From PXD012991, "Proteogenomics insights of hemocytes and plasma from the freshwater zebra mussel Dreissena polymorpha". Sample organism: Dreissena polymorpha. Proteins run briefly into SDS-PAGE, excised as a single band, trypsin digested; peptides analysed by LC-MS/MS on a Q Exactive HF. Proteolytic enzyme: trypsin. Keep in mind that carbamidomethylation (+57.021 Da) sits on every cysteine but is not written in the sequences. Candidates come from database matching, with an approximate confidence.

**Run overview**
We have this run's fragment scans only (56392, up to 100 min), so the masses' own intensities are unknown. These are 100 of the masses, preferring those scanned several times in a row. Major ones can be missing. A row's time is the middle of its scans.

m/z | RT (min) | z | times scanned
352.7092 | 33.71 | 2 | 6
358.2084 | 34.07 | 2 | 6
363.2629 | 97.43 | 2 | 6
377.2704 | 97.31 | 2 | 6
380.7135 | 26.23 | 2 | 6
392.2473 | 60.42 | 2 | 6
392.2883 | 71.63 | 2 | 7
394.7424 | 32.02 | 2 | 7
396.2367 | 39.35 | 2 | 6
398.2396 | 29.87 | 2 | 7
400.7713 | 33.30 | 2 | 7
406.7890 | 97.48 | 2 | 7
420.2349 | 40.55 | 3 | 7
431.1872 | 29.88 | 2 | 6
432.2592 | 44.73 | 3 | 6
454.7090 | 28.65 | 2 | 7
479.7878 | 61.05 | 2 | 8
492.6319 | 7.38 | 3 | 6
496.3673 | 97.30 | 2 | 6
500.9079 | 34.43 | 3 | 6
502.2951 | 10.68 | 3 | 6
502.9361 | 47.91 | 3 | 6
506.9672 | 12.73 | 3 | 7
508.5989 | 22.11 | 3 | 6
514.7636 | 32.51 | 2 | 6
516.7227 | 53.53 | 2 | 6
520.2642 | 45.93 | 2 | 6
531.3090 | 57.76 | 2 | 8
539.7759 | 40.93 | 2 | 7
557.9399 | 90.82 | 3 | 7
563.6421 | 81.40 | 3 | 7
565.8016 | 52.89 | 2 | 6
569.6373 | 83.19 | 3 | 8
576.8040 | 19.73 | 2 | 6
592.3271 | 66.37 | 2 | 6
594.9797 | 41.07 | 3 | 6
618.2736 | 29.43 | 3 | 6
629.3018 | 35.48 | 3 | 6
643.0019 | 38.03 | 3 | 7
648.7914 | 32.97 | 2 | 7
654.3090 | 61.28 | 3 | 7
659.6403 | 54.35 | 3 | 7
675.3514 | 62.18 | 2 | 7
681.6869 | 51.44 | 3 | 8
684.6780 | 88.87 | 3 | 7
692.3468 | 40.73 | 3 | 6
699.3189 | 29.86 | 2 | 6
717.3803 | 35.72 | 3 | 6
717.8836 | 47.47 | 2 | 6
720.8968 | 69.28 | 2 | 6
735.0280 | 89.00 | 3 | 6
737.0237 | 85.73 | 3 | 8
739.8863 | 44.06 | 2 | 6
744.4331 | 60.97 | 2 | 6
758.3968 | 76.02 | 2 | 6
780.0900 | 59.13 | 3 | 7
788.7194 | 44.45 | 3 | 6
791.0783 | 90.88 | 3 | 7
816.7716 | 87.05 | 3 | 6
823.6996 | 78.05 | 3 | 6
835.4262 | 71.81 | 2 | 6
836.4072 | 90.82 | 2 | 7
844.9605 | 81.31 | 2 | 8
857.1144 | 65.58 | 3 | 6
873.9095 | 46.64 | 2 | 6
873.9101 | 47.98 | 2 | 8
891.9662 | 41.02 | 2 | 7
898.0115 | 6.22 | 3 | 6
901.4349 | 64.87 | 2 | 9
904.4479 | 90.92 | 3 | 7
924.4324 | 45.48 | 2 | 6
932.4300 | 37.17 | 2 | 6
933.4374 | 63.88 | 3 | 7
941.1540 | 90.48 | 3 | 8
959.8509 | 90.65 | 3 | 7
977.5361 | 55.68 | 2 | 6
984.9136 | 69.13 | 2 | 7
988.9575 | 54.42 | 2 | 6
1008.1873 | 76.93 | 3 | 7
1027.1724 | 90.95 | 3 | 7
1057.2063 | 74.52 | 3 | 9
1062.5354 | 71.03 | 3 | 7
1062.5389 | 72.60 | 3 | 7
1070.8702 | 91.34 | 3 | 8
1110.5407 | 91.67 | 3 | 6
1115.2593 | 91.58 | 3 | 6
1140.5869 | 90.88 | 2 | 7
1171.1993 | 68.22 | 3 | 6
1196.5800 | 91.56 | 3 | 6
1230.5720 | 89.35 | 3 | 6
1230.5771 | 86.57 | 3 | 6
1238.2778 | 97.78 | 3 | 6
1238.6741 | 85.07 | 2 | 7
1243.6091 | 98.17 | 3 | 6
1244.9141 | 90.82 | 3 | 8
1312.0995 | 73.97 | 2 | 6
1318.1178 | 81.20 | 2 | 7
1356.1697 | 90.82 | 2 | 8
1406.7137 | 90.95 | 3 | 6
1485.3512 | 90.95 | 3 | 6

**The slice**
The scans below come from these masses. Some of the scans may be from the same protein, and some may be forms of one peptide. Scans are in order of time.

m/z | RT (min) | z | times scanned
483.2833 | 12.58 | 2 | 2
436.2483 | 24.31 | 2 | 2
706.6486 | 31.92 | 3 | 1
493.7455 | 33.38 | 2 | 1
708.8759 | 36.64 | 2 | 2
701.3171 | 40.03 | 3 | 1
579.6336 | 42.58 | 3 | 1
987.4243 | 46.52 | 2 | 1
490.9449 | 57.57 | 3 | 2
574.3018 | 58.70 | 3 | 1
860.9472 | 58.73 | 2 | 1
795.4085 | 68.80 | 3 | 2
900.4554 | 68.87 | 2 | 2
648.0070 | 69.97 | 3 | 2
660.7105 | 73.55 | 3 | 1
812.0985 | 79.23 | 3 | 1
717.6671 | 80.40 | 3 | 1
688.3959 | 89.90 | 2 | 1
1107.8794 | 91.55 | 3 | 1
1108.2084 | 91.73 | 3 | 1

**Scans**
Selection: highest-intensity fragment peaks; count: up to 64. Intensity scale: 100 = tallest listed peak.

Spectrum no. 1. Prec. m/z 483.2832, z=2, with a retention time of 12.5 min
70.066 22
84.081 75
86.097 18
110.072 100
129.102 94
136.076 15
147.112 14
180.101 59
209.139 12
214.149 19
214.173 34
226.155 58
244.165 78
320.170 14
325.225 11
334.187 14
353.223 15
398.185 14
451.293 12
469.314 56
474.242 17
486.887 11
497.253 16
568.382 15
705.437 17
Best candidate: LM(+15.99)HVPKPK
Confidence: very strong, 99%
Source protein: Ribosomal protein (DPMN_054621, A0A9D4CQ79)
Ion assignments:
P immonium 70.066
K-NH3 immonium 84.081
L/I immonium 86.097
H immonium 110.072
y1-H2O 129.102
y1 147.112
y2-H2O 226.155
y2 244.165
int. VPK 325.225
b3-CH4SO 334.187
y6 2+ 353.223
b3 398.185
y4 469.314
b4 497.253
y5 568.382
y6 705.437

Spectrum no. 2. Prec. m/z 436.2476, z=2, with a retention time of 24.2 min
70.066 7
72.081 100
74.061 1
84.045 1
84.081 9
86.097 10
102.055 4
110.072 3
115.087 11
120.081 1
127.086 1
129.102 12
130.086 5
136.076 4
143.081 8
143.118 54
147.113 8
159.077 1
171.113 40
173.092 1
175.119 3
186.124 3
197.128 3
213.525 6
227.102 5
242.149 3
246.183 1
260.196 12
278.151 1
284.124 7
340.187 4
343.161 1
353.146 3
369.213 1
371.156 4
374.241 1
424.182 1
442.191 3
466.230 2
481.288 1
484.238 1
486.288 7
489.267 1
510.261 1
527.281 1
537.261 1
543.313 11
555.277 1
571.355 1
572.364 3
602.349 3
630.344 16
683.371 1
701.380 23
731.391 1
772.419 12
Best candidate: VAASGPELK
Confidence: very strong, 99%
Source protein: 14-3-3 domain-containing protein (DPMN_062437, A0A9D4C8W1)
Ion assignments:
P immonium 70.066
V immonium 72.081
E-H2O immonium 84.045
K-NH3 immonium 84.081
L/I immonium 86.097
E immonium 102.055
y1-H2O 129.102
y1-NH3 130.086
a2 143.118
y1 147.113
int. AS 159.077
b2 171.113
int. PE 227.102
b3 242.149
y2 260.196
int. GPE 284.124
int. PEL 340.187
int. SGPE 371.156
y4 486.288
y5 543.313
y6 630.344
y7-H2O 683.371
y7 701.380
y8 772.419
Probable second peptide in the scan: AAEIDGAVK, 2+, precursor 437.24. Ions: b2 143.081, y2 246.183, y4 374.241, y5 489.267, y6 602.349, y7 731.391

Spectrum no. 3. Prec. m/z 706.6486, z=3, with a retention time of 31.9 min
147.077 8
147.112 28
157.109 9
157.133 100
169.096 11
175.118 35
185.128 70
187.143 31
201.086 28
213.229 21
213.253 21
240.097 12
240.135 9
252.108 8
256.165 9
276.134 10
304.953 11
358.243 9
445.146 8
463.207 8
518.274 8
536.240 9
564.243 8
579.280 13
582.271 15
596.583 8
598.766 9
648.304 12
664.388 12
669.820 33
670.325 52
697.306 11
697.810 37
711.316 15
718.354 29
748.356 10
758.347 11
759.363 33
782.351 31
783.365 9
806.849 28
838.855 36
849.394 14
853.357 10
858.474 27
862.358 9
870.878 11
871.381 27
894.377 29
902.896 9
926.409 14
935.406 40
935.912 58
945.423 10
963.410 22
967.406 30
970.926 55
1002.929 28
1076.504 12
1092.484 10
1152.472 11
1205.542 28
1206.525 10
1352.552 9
Best candidate: LAEQAERYDEMAECM(+15.99)KK
Confidence: very strong, 99%
Source protein: 14-3-3 domain-containing protein (DPMN_062437, A0A9D4C8W1)
Ion assignments:
y1 147.112
a2 157.133
b2 185.128
y3-CH4SO 358.243
y4-CH4SO 518.274
int. ERYD 564.243
y4 582.271
y5 711.316
y6-CH4SO 718.354
y6 782.351
y13 2+ 838.855
y7-CH4SO 849.394
y14-NH3 2+ 894.377
y14 2+ 902.896
y15-CH4SO 2+ 935.406
y15-CH4SO 2+ iso1 935.912
y15 2+ 967.406
y16-CH4SO 2+ 970.926
y16 2+ 1002.929
b9 1076.504
b10 1205.542

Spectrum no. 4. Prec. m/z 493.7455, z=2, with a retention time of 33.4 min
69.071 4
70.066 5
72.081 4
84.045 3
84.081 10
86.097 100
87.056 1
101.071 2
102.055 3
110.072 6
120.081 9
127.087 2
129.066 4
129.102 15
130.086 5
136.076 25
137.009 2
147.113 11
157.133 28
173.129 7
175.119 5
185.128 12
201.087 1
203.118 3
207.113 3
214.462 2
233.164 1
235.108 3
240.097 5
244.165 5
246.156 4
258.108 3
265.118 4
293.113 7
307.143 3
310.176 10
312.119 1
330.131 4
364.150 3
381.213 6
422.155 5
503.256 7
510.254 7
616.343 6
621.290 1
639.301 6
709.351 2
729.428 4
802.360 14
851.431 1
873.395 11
Best candidate: IAYEEAYK
Confidence: very strong, 99%
Source protein: 14-3-3 domain-containing protein (DPMN_062437, A0A9D4C8W1)
Ion assignments:
E-H2O immonium 84.045
K-NH3 immonium 84.081
L/I immonium 86.097
E immonium 102.055
y1-H2O 129.102
y1-NH3 130.086
Y immonium 136.076
y1 147.113
a2 157.133
b2 185.128
int. EA 201.087
int. AY-CO 207.113
int. AY 235.108
int. YE-CO 265.118
int. YE 293.113
y2 310.176
int. EEA-H2O 312.119
int. EEA 330.131
int. AYE 364.150
y3 381.213
int. YEE 422.155
y4 510.254
y5-H2O 621.290
y5 639.301
y6 802.360
y7 873.395

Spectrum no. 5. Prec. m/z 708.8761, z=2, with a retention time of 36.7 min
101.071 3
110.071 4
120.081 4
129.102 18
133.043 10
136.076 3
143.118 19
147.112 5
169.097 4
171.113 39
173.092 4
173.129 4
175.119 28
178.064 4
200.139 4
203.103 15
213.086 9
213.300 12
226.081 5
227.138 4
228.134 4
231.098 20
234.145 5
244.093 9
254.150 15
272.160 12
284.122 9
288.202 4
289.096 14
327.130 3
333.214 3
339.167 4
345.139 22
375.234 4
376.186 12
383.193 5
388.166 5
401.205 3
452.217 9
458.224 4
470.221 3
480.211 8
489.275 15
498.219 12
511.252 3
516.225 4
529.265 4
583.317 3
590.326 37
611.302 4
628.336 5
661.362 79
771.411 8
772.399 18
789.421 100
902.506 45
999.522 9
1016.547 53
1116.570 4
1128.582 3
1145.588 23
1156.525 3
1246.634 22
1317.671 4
Best candidate: VATENLQATNSIR
Confidence: very strong, 99%
Source protein: 14-3-3 domain-containing protein (DPMN_062437, A0A9D4C8W1)
Ion assignments:
Q immonium 101.071
a2 143.118
b2 171.113
int. AT 173.092
y1 175.119
int. NL-CO 200.139
int. TE-CO 203.103
int. TE-H2O 213.086
int. EN-H2O 226.081
int. NL 228.134
int. TE 231.098
int. EN 244.093
b3-H2O 254.150
b3 272.160
y2 288.202
int. TEN-H2O 327.130
int. TEN 345.139
y3 375.234
b4-H2O 383.193
b4 401.205
int. TENL 458.224
y4 489.275
b5-NH3 498.219
y5 590.326
b6-NH3 611.302
b6 628.336
y6 661.362
y7-H2O 771.411
y7-NH3 772.399
y7 789.421
y8 902.506
y9-NH3 999.522
y9 1016.547
y10 1145.588
y11 1246.634
y12 1317.671

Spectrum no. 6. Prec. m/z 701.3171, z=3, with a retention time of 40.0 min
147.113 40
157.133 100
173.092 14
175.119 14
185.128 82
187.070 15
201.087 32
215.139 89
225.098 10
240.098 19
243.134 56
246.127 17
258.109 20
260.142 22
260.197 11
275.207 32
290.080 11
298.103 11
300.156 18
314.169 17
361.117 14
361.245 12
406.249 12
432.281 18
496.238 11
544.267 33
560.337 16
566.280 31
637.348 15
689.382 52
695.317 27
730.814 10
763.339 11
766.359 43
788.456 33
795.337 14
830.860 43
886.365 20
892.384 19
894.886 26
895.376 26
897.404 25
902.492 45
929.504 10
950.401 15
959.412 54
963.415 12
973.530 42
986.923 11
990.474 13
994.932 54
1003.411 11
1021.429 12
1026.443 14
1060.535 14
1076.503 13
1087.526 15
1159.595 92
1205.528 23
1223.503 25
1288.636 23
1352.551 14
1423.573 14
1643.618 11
Compared with scan 3, this peptide measures about 15.99 Da lighter. The peaks in common include scan 3's b2, b9, b10 and y1. Moved by the same mass, divided by the ion's charge: scan 3's y4 to 566.280, y5 to 695.317, y6 to 766.359, y13 2+ to 830.860, y14 2+ to 894.886.
Best candidate: LAEQAERYDEMAECMKK
Confidence: very strong, 99%
Source protein: 14-3-3 domain-containing protein (DPMN_062437, A0A9D4C8W1)
Ion assignments:
y1 147.113
a2 157.133
int. AE-CO 173.092
b2 185.128
int. AE 201.087
int. EQ-H2O 240.098
int. EQ 258.109
int. MK 260.142
y2 275.207
int. EC 290.080
b3 314.169
int. AEC 361.117
y3 406.249
b5-NH3 496.238
y4 566.280
y5 695.317
y11 2+ 730.814
y6 766.359
y12 2+ 795.337
y13 2+ 830.860
y14-NH3 2+ 886.365
y14 2+ 894.886
y7 897.404
y15-H2O 2+ 950.401
y15 2+ 959.412
y16 2+ 994.932
y8 1026.443
b9 1076.503
b10 1205.528
Probable second peptide in the scan: IEGEANVEQATLK, 2+, precursor 701.37. Ions: b2 243.134, y2 260.197, b3 300.156, y3 361.245, y4 432.281, y5 560.337, y6 689.382, y7 788.456, y8 902.492, y9 973.530, y11 1159.595, y12 1288.636

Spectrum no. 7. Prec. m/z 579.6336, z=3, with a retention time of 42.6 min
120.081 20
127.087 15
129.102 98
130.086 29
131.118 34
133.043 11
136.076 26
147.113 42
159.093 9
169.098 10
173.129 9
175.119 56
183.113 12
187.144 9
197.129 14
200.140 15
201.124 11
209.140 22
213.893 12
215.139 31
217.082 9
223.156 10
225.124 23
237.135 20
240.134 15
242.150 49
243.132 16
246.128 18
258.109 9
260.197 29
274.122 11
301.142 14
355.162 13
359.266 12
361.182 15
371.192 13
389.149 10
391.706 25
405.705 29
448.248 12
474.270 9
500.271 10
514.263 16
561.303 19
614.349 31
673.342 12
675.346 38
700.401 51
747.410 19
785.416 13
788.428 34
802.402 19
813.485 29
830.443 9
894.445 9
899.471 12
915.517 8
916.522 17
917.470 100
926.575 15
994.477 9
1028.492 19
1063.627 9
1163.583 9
Best candidate: IEKELTEM(+15.99)CEVVIK
Confidence: very strong, 99%
Source protein: 14-3-3 domain-containing protein (DPMN_062437, A0A9D4C8W1)
Ion assignments:
y1-H2O 129.102
y1-NH3 130.086
C(cam) immonium 133.043
y1 147.113
a2 215.139
b2-H2O 225.124
b2 243.132
y2 260.197
y3 359.266
b4 500.271
y6 747.410
y7-CH4SO 830.443
y7 894.445
Probable second peptide in the scan: LQELNSIADR, 2+, precursor 579.81. Ions: y1 175.119, b2 242.150, y3 361.182, b3 371.192, y4 474.270, y6 675.346, y7 788.428, y8 917.470

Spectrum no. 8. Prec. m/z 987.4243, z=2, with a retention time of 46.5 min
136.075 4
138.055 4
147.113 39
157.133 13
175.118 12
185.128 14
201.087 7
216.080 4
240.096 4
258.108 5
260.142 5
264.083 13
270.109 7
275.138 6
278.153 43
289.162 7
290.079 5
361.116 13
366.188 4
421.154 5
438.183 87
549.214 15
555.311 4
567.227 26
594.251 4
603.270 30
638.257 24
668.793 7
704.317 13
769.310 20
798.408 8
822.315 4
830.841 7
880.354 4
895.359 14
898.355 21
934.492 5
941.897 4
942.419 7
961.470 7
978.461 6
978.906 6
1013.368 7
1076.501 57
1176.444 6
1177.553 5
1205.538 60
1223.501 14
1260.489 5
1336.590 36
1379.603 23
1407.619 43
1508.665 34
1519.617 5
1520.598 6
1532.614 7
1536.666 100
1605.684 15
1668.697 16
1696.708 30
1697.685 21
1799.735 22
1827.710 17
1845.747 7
Compared with scan 6, this peptide measures about 128.10 Da lighter. The peaks in common include scan 6's b2, b9, b10 and y1. Shifted by that mass: that scan's y3 to 278.153 (y2 here), y4 to 438.183 (y3 here), y5 to 567.227 (y4 here), y6 to 638.257 (y5 here), y7 to 769.310 (y6 here).
Best candidate: LAEQAERYDEMAECMK
Confidence: very strong, 99%
Source protein: 14-3-3 domain-containing protein (DPMN_062437, A0A9D4C8W1)
Ion assignments:
Y immonium 136.075
y1 147.113
a2 157.133
b2 185.128
int. AE 201.087
int. EQ-H2O 240.096
int. EQ 258.108
y2-H2O 260.142
y2 278.153
int. EC 290.079
int. AEC 361.116
y3-NH3 421.154
y3 438.183
y4-H2O 549.214
y4 567.227
b10 2+ 603.270
y5 638.257
b11 2+ 668.793
b12 2+ 704.317
y6 769.310
b7 798.408
y13-NH3 2+ 822.315
y13 2+ 830.841
y14 2+ 895.359
y7 898.355
b8 961.470
precursor-NH3 2+ 978.906
y8 1013.368
b9 1076.501
y9 1176.444
a10 1177.553
b10 1205.538
b11 1336.590
b12 1407.619
a13 1508.665
b13-NH3 1519.617
y12 1532.614
b13 1536.666
a14 1668.697
b14 1696.708
a15 1799.735
b15 1827.710

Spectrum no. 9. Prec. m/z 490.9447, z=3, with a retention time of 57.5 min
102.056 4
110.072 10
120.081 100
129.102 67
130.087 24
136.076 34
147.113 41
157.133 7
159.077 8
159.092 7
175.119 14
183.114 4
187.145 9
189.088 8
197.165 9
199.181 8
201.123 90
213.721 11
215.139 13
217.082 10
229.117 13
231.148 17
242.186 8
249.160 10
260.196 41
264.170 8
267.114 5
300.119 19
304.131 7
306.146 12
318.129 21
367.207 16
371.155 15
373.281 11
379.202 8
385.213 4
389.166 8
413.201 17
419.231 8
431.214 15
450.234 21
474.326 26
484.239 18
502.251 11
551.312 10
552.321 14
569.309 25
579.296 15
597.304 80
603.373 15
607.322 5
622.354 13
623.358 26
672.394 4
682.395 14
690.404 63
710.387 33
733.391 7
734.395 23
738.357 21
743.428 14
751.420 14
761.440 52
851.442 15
Best candidate: KYSAFLASETLIK
Confidence: very strong, 99%
Source protein: Ribosomal protein (DPMN_054621, A0A9D4CQ79)
Ion assignments:
E immonium 102.056
F immonium 120.081
y1-H2O 129.102
y1-NH3 130.087
Y immonium 136.076
y1 147.113
int. SA 159.077
y3 2+ 187.145
int. SE-CO 189.088
int. TL 215.139
int. SE 217.082
y2-H2O 242.186
y2 260.196
a2 264.170
int. SET-H2O 300.119
int. SAF 306.146
int. SET 318.129
y3 373.281
b3 379.202
int. ASET 389.166
int. SAFL 419.231
int. SETL 431.214
b4 450.234
y4 474.326
a5 569.309
b5-H2O 579.296
b5 597.304
y5 603.373
y6-H2O 672.394
a6 682.395
y6 690.404
b6 710.387
y7-H2O 743.428
y7 761.440

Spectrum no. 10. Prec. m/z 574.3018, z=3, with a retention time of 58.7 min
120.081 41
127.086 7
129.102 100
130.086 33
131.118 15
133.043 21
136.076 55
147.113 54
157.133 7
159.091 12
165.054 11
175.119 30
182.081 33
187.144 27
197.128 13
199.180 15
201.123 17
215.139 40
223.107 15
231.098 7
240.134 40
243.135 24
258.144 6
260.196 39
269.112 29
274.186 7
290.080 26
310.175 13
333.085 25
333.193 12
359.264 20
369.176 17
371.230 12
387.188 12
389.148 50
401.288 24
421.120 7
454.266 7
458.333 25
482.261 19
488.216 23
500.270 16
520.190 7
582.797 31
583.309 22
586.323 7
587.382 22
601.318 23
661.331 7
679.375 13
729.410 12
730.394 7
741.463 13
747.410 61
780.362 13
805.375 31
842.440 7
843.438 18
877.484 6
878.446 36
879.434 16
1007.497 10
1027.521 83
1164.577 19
Compared with scan 7, this peptide measures about 16.00 Da lighter. Recurring here: that scan's b2, b4, y1, y2, y3 and y6. Shifted by that mass: scan 7's y7 to 878.446.
Best candidate: IEKELTEMCEVVIK
Confidence: strong, 95%
Source protein: 14-3-3 domain-containing protein (DPMN_062437, A0A9D4C8W1)
Ion assignments:
y1-H2O 129.102
y1-NH3 130.086
C(cam) immonium 133.043
y1 147.113
a2 215.139
b2 243.135
y2 260.196
y3 359.264
int. EKE-H2O 369.176
b3 371.230
int. EKE 387.188
int. CEV 389.148
int. EMC 421.120
y4 458.333
b4-H2O 482.261
int. CEVV 488.216
b4 500.270
int. MCEV 520.190
y5 587.382
y6-H2O 729.410
y6-NH3 730.394
y6 747.410
b7 843.438
y7 878.446
y8 1007.497
Probable second peptide in the scan: ICGDIHGQYYDLLR, 3+, precursor 574.95. Ions: y1 175.119, y3 401.288, y5 679.375, y6 842.440, y8 1027.521, y9 1164.577

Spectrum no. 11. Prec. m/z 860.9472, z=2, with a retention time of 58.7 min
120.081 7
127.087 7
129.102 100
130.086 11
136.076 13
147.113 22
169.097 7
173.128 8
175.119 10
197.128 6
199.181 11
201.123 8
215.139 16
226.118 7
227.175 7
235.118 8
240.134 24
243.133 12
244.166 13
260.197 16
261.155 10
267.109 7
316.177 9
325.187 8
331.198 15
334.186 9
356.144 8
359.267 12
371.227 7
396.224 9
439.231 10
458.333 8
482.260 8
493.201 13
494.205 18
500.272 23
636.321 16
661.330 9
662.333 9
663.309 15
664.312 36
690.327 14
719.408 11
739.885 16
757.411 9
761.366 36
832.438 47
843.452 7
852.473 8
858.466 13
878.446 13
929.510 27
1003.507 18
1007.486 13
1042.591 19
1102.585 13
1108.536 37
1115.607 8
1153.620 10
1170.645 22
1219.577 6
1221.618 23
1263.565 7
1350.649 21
Same neutral mass as scan 10, in a different charge state and at about the same time. Shared peaks include that scan's b4, b7, y1, y2, y3, y4, y7 and y8.
Best candidate: IEKELTEMCEVVIK
Confidence: very strong, 99%
Source protein: 14-3-3 domain-containing protein (DPMN_062437, A0A9D4C8W1)
Ion assignments:
y1-H2O 129.102
y1-NH3 130.086
y1 147.113
a2 215.139
b2 243.133
y2 260.197
y3 359.267
b3 371.227
y4 458.333
b4-H2O 482.260
b4 500.272
y12 2+ 739.885
b7 843.452
y7 878.446
y8 1007.486
y9 1108.536
y10 1221.618
b10 1263.565
y11 1350.649
Probable second peptide in the scan: IGGGPGLQLATGNGVVSPK, 2+, precursor 861.48. Ions: y2 244.166, y3 331.198, b6 439.231, y9 858.466, y10 929.510, y11 1042.591, y12 1170.645

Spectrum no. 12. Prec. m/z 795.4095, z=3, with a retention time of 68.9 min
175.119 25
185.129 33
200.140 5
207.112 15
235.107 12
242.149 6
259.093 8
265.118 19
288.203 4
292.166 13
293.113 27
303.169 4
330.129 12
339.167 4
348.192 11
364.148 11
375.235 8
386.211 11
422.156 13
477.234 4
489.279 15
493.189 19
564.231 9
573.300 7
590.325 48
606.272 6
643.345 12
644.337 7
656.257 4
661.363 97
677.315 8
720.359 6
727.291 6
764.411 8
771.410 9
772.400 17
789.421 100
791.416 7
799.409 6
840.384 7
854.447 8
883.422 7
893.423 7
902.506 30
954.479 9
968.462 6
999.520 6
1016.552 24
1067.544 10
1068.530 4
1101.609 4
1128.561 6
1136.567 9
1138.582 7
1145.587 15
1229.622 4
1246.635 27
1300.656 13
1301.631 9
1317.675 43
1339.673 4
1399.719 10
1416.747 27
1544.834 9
Compared with scan 5, this peptide measures about 967.47 Da heavier. The peaks in common include that scan's y5, y6, y7, y8, y9, y10, y11 and y12. Shifted by that mass: scan 5's b2 to 1138.582 (b10 here).
Best candidate: IAYEEAYKVATENLQATNSIR
Confidence: very strong, 99%
Source protein: 14-3-3 domain-containing protein (DPMN_062437, A0A9D4C8W1)
Ion assignments:
y1 175.119
b2 185.129
int. AY-CO 207.112
int. AY 235.107
int. LQ 242.149
int. EE 259.093
int. YE-CO 265.118
y2 288.203
int. YK 292.166
int. YE 293.113
int. EEA 330.129
b3 348.192
int. AYE 364.148
y3 375.235
y7-H2O 2+ 386.211
int. YEE 422.156
b4 477.234
y4 489.279
int. AYEE 493.189
y10 2+ 573.300
y5 590.325
b5 606.272
y6-H2O 643.345
y6-NH3 644.337
y6 661.363
b6 677.315
y14-NH3 2+ 764.411
y7-H2O 771.410
y7-NH3 772.400
y7 789.421
b7 840.384
y15 2+ 854.447
y8 902.506
b8 968.462
y9-NH3 999.520
y9 1016.552
b9 1067.544
y10-NH3 1128.561
b10 1138.582
y10 1145.587
y11-NH3 1229.622
y11 1246.635
y12-NH3 1300.656
y12 1317.675
y13-NH3 1399.719
y13 1416.747
y14 1544.834

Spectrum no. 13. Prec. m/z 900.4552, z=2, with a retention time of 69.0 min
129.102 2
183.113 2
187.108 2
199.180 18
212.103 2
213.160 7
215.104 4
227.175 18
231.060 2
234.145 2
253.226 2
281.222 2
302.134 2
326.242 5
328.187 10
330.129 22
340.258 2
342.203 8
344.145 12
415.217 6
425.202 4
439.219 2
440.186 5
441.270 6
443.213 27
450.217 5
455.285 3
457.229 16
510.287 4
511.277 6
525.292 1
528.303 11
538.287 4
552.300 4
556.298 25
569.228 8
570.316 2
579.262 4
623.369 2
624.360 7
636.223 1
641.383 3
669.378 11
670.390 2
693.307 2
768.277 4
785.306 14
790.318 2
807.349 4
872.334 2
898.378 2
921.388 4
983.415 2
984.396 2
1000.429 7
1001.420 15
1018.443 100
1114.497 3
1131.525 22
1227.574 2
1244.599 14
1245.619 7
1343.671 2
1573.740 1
Best candidate: LLDDVLLPNNNETDSK
Confidence: very strong, 99%
Source protein: 14-3-3 domain-containing protein (DPMN_062437, A0A9D4C8W1)
Ion assignments:
y1-H2O 129.102
int. DV-CO 187.108
a2 199.180
int. PN 212.103
int. VL 213.160
int. DV 215.104
b2 227.175
int. DD 231.060
y2 234.145
int. VLL 326.242
int. DVL 328.187
int. DDV 330.129
b3 342.203
int. LDD 344.145
b4-H2O 439.219
int. PNNN 440.186
int. DVLL 441.270
int. LDDV 443.213
y4 450.217
b4 457.229
a5 528.303
b5-H2O 538.287
b5 556.298
int. PNNNE 569.228
y5 579.262
a6 641.383
b6 669.378
y6 693.307
y7-NH3 790.318
y7 807.349
y8 921.388
y9-H2O 1000.429
y9-NH3 1001.420
y9 1018.443
y10-NH3 1114.497
y10 1131.525
y11-NH3 1227.574
y11 1244.599
y12 1343.671
y14 1573.740

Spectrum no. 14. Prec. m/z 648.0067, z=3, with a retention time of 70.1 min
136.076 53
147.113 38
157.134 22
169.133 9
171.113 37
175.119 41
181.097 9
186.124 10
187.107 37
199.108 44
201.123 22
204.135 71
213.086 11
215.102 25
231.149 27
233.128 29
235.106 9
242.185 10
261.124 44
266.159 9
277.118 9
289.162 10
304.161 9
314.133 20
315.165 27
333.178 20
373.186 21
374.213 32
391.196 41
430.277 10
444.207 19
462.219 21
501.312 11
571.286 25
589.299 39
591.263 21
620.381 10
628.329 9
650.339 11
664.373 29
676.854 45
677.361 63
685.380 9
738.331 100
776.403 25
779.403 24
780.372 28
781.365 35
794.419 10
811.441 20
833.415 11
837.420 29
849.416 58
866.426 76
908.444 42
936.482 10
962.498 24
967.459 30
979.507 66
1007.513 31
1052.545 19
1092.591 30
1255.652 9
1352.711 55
Best candidate: none found

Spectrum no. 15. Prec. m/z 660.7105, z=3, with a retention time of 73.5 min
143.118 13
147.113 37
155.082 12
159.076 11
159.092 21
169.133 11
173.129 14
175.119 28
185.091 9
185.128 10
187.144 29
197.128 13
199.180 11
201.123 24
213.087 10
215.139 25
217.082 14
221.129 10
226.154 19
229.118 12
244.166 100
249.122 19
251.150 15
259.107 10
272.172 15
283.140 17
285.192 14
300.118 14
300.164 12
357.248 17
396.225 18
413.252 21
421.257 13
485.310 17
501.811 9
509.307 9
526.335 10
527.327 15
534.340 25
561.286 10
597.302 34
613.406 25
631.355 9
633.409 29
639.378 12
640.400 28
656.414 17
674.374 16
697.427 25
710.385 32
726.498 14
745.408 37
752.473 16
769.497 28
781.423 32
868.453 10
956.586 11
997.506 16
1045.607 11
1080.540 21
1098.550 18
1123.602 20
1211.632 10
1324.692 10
Against scan 9, this peptide measures about 509.30 Da heavier. The peaks in common include that scan's b5, b6 and y1. Shifted by that mass: that scan's y2 to 769.497 (y6 here).
Best candidate: KYSAFLASETLIK(+43.01)QIPK
Confidence: strong, 90%
Source protein: Ribosomal protein (DPMN_054621, A0A9D4CQ79)
Ion assignments:
y1 147.113
y2-H2O 226.154
y2 244.166
y3 357.248
int. IK(+43.01)Q 413.252
y4 485.310
int. LIK(+43.01)Q 526.335
b5 597.302
y5-NH3 639.378
y5 656.414
b6 710.385
y6-NH3 752.473
y6 769.497
b7 781.423
b8 868.453
b9 997.506
b10-H2O 1080.540
b10 1098.550
b11 1211.632
b12 1324.692

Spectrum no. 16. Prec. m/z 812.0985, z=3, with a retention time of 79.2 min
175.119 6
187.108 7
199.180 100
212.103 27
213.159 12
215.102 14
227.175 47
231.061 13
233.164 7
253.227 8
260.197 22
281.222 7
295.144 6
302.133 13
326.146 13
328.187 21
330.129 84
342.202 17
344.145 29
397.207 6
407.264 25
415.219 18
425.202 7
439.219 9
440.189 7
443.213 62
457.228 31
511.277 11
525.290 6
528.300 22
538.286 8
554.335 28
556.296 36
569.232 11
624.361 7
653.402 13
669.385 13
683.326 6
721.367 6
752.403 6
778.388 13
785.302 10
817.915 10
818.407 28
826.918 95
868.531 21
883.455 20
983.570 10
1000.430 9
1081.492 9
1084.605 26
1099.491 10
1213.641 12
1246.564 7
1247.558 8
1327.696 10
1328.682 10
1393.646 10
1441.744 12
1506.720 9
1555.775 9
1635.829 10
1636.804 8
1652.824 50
Relative to scan 13, the neutral mass is about 634.38 Da heavier. Shared peaks include scan 13's b2, b3, b4, b5 and b6. Moved by the same mass: that scan's y2 to 868.531 (y7 here), y4 to 1084.605 (y9 here), y5 to 1213.641 (y10 here), y6 to 1327.696 (y11 here), y7 to 1441.744 (y12 here).
Best candidate: LLDDVLLPNNNETDSKVFFLK
Confidence: very strong, 99%
Source protein: 14-3-3 domain-containing protein (DPMN_062437, A0A9D4C8W1)
Ion assignments:
int. DV-CO 187.108
a2 199.180
int. PN 212.103
int. VL 213.159
int. DV 215.102
b2 227.175
int. DD 231.061
y2 260.197
int. FF 295.144
int. PNN 326.146
int. DVL 328.187
int. DDV 330.129
b3 342.202
int. LDD 344.145
y3 407.264
b4-H2O 439.219
int. PNNN 440.189
int. LDDV 443.213
b4 457.228
a5 528.300
b5-H2O 538.286
y4 554.335
b5 556.296
int. PNNNE 569.232
y5 653.402
b6 669.385
y12 2+ 721.367
y13 2+ 778.388
y14-H2O 2+ 817.915
y14-NH3 2+ 818.407
y14 2+ 826.918
y7 868.531
y15 2+ 883.455
y8 983.570
y9 1084.605
y10 1213.641
y11 1327.696
y12 1441.744
y13 1555.775
y14 1652.824

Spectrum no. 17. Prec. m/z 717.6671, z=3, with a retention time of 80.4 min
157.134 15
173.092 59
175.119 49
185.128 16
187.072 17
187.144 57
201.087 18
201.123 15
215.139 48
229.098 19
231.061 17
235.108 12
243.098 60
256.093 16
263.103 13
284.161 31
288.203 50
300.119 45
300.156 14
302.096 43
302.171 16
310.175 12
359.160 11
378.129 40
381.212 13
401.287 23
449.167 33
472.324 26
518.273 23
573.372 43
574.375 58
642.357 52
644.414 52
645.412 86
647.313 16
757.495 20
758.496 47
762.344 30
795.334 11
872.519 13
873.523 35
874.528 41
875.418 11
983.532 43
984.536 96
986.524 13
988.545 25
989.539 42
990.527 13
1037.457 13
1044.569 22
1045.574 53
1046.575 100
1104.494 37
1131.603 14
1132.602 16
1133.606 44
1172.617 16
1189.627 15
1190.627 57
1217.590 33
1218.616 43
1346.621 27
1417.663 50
Best candidate: TAFDDAIAELDNLDEHAYK
Confidence: strong, 90%
Source protein: 14-3-3 domain-containing protein (DPMN_062437, A0A9D4C8W1)
Ion assignments:
b2 173.092
y2 310.175
y3 381.212
y4 518.273
y5 647.313
y6 762.344
y7 875.418
y9 1104.494
y10 1217.590
y11 1346.621
y12 1417.663

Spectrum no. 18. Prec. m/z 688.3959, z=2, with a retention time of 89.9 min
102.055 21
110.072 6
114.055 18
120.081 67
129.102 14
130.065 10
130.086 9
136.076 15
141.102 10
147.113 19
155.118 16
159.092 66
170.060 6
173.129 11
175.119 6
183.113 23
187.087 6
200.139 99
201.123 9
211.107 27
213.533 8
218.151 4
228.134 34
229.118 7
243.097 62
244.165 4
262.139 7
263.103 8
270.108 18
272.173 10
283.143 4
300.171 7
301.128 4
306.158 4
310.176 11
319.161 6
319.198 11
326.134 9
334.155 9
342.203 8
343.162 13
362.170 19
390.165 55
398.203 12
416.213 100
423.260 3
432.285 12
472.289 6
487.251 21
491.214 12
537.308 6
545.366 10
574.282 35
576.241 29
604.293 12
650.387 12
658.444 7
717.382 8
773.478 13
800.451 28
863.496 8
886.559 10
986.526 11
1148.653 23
Best candidate: NIDFLDILLTAK
Confidence: very strong, 99%
Source protein: Cytochrome P450 (DPMN_093532, A0A9D4R132)
Ion assignments:
F immonium 120.081
y1-H2O 129.102
y1-NH3 130.086
y1 147.113
a2 200.139
y2-NH3 201.123
b2-NH3 211.107
y2 218.151
b2 228.134
y3 319.198
b3-NH3 326.134
int. LDI 342.203
b3 343.162
y4 432.285
int. DFLD 491.214
y5 545.366
y6 658.444
y7 773.478
y8 886.559
y10 1148.653

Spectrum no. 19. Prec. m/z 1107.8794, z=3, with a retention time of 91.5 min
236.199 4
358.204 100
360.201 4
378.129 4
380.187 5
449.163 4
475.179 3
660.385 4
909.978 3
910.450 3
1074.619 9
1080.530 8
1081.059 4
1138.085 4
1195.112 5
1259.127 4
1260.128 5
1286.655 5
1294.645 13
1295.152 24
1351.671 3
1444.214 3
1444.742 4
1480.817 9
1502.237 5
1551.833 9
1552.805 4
Best candidate: TAFDDAIAELDNLDEHAYKDSTLIMQLLR
Confidence: strong, 90%
Source protein: 14-3-3 domain-containing protein (DPMN_062437, A0A9D4C8W1)
Ion assignments:
int. FDD 378.129
int. AFDD 449.163
y5 660.385
y9 1074.619
y19 2+ 1138.085
y21 2+ 1259.127
y22 2+ 1294.645
y22 2+ iso1 1295.152
y25 2+ 1444.214
y12 1480.817
y13 1551.833

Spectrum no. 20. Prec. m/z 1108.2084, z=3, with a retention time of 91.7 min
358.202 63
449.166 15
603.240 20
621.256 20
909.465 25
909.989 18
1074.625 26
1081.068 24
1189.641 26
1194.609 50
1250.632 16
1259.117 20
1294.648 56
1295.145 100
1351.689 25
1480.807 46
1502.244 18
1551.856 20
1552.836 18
Compared with scan 19, the neutral mass is about 0.99 Da heavier. The peaks in common include that scan's y9, y12 and y13. Shifted by that mass, divided by the ion's charge: scan 19's y22 2+ to 1295.145.
Best candidate: TAFDDAIAELDN(+0.98)LDEHAYKDSTLIMQLLR
Confidence: weak, 55%
Source protein: 14-3-3 domain-containing protein (DPMN_062437, A0A9D4C8W1), if the peptide is right
Ion assignments:
int. AFDD 449.166
b6-H2O 603.240
b6 621.256
y15 2+ 909.465
y9 1074.625
y18 2+ 1081.068
y10 1189.641
y21-H2O 2+ 1250.632
y22 2+ 1295.145
y23 2+ 1351.689
y12 1480.807
y26 2+ 1502.244
y13 1551.856

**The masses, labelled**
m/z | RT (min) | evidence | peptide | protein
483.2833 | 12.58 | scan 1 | LM(+15.99)HVPKPK | Ribosomal protein (A0A9D4CQ79)
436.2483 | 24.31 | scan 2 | VAASGPELK | 14-3-3 domain-containing protein (A0A9D4C8W1)
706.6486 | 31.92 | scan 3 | LAEQAERYDEMAECM(+15.99)KK | 14-3-3 domain-containing protein (A0A9D4C8W1)
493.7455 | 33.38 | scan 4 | IAYEEAYK | 14-3-3 domain-containing protein (A0A9D4C8W1)
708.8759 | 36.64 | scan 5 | VATENLQATNSIR | 14-3-3 domain-containing protein (A0A9D4C8W1)
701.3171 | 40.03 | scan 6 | LAEQAERYDEMAECMKK | 14-3-3 domain-containing protein (A0A9D4C8W1)
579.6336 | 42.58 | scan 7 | IEKELTEM(+15.99)CEVVIK | 14-3-3 domain-containing protein (A0A9D4C8W1)
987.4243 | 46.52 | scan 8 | LAEQAERYDEMAECMK | 14-3-3 domain-containing protein (A0A9D4C8W1)
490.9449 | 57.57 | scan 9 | KYSAFLASETLIK | Ribosomal protein (A0A9D4CQ79)
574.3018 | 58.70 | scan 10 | IEKELTEMCEVVIK | 14-3-3 domain-containing protein (A0A9D4C8W1)
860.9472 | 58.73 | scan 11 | IEKELTEMCEVVIK | 14-3-3 domain-containing protein (A0A9D4C8W1)
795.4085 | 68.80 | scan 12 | IAYEEAYKVATENLQATNSIR | 14-3-3 domain-containing protein (A0A9D4C8W1)
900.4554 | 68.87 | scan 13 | LLDDVLLPNNNETDSK | 14-3-3 domain-containing protein (A0A9D4C8W1)
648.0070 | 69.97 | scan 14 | not assigned | -
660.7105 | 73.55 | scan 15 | KYSAFLASETLIK(+43.01)QIPK | Ribosomal protein (A0A9D4CQ79)
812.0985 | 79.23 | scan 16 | LLDDVLLPNNNETDSKVFFLK | 14-3-3 domain-containing protein (A0A9D4C8W1)
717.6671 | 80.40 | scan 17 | TAFDDAIAELDNLDEHAYK | 14-3-3 domain-containing protein (A0A9D4C8W1)
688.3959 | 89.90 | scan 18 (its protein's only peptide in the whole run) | NIDFLDILLTAK | Cytochrome P450 (A0A9D4R132) (rests on one peptide)
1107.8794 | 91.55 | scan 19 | TAFDDAIAELDNLDEHAYKDSTLIMQLLR | 14-3-3 domain-containing protein (A0A9D4C8W1)
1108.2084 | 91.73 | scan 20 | TAFDDAIAELDN(+0.98)LDEHAYKDSTLIMQLLR (uncertain) | 14-3-3 domain-containing protein (A0A9D4C8W1), if the peptide is right

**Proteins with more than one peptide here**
- Scans 1, 9 and 15: 3 peptides of Ribosomal protein (DPMN_054621, A0A9D4CQ79). These scans cover residues 50-57 and 101-117 of its 212 residues.
- Scans 2, 3, 4, 5, 6, 7, 8, 10, 11, 12, 13, 16, 17 and 19: 11 peptides of 14-3-3 domain-containing protein (DPMN_062437, A0A9D4C8W1). These scans cover residues 14-39, 87-121, 146-166 and 193-221 of its 237 residues. Scan 20 may belong here too.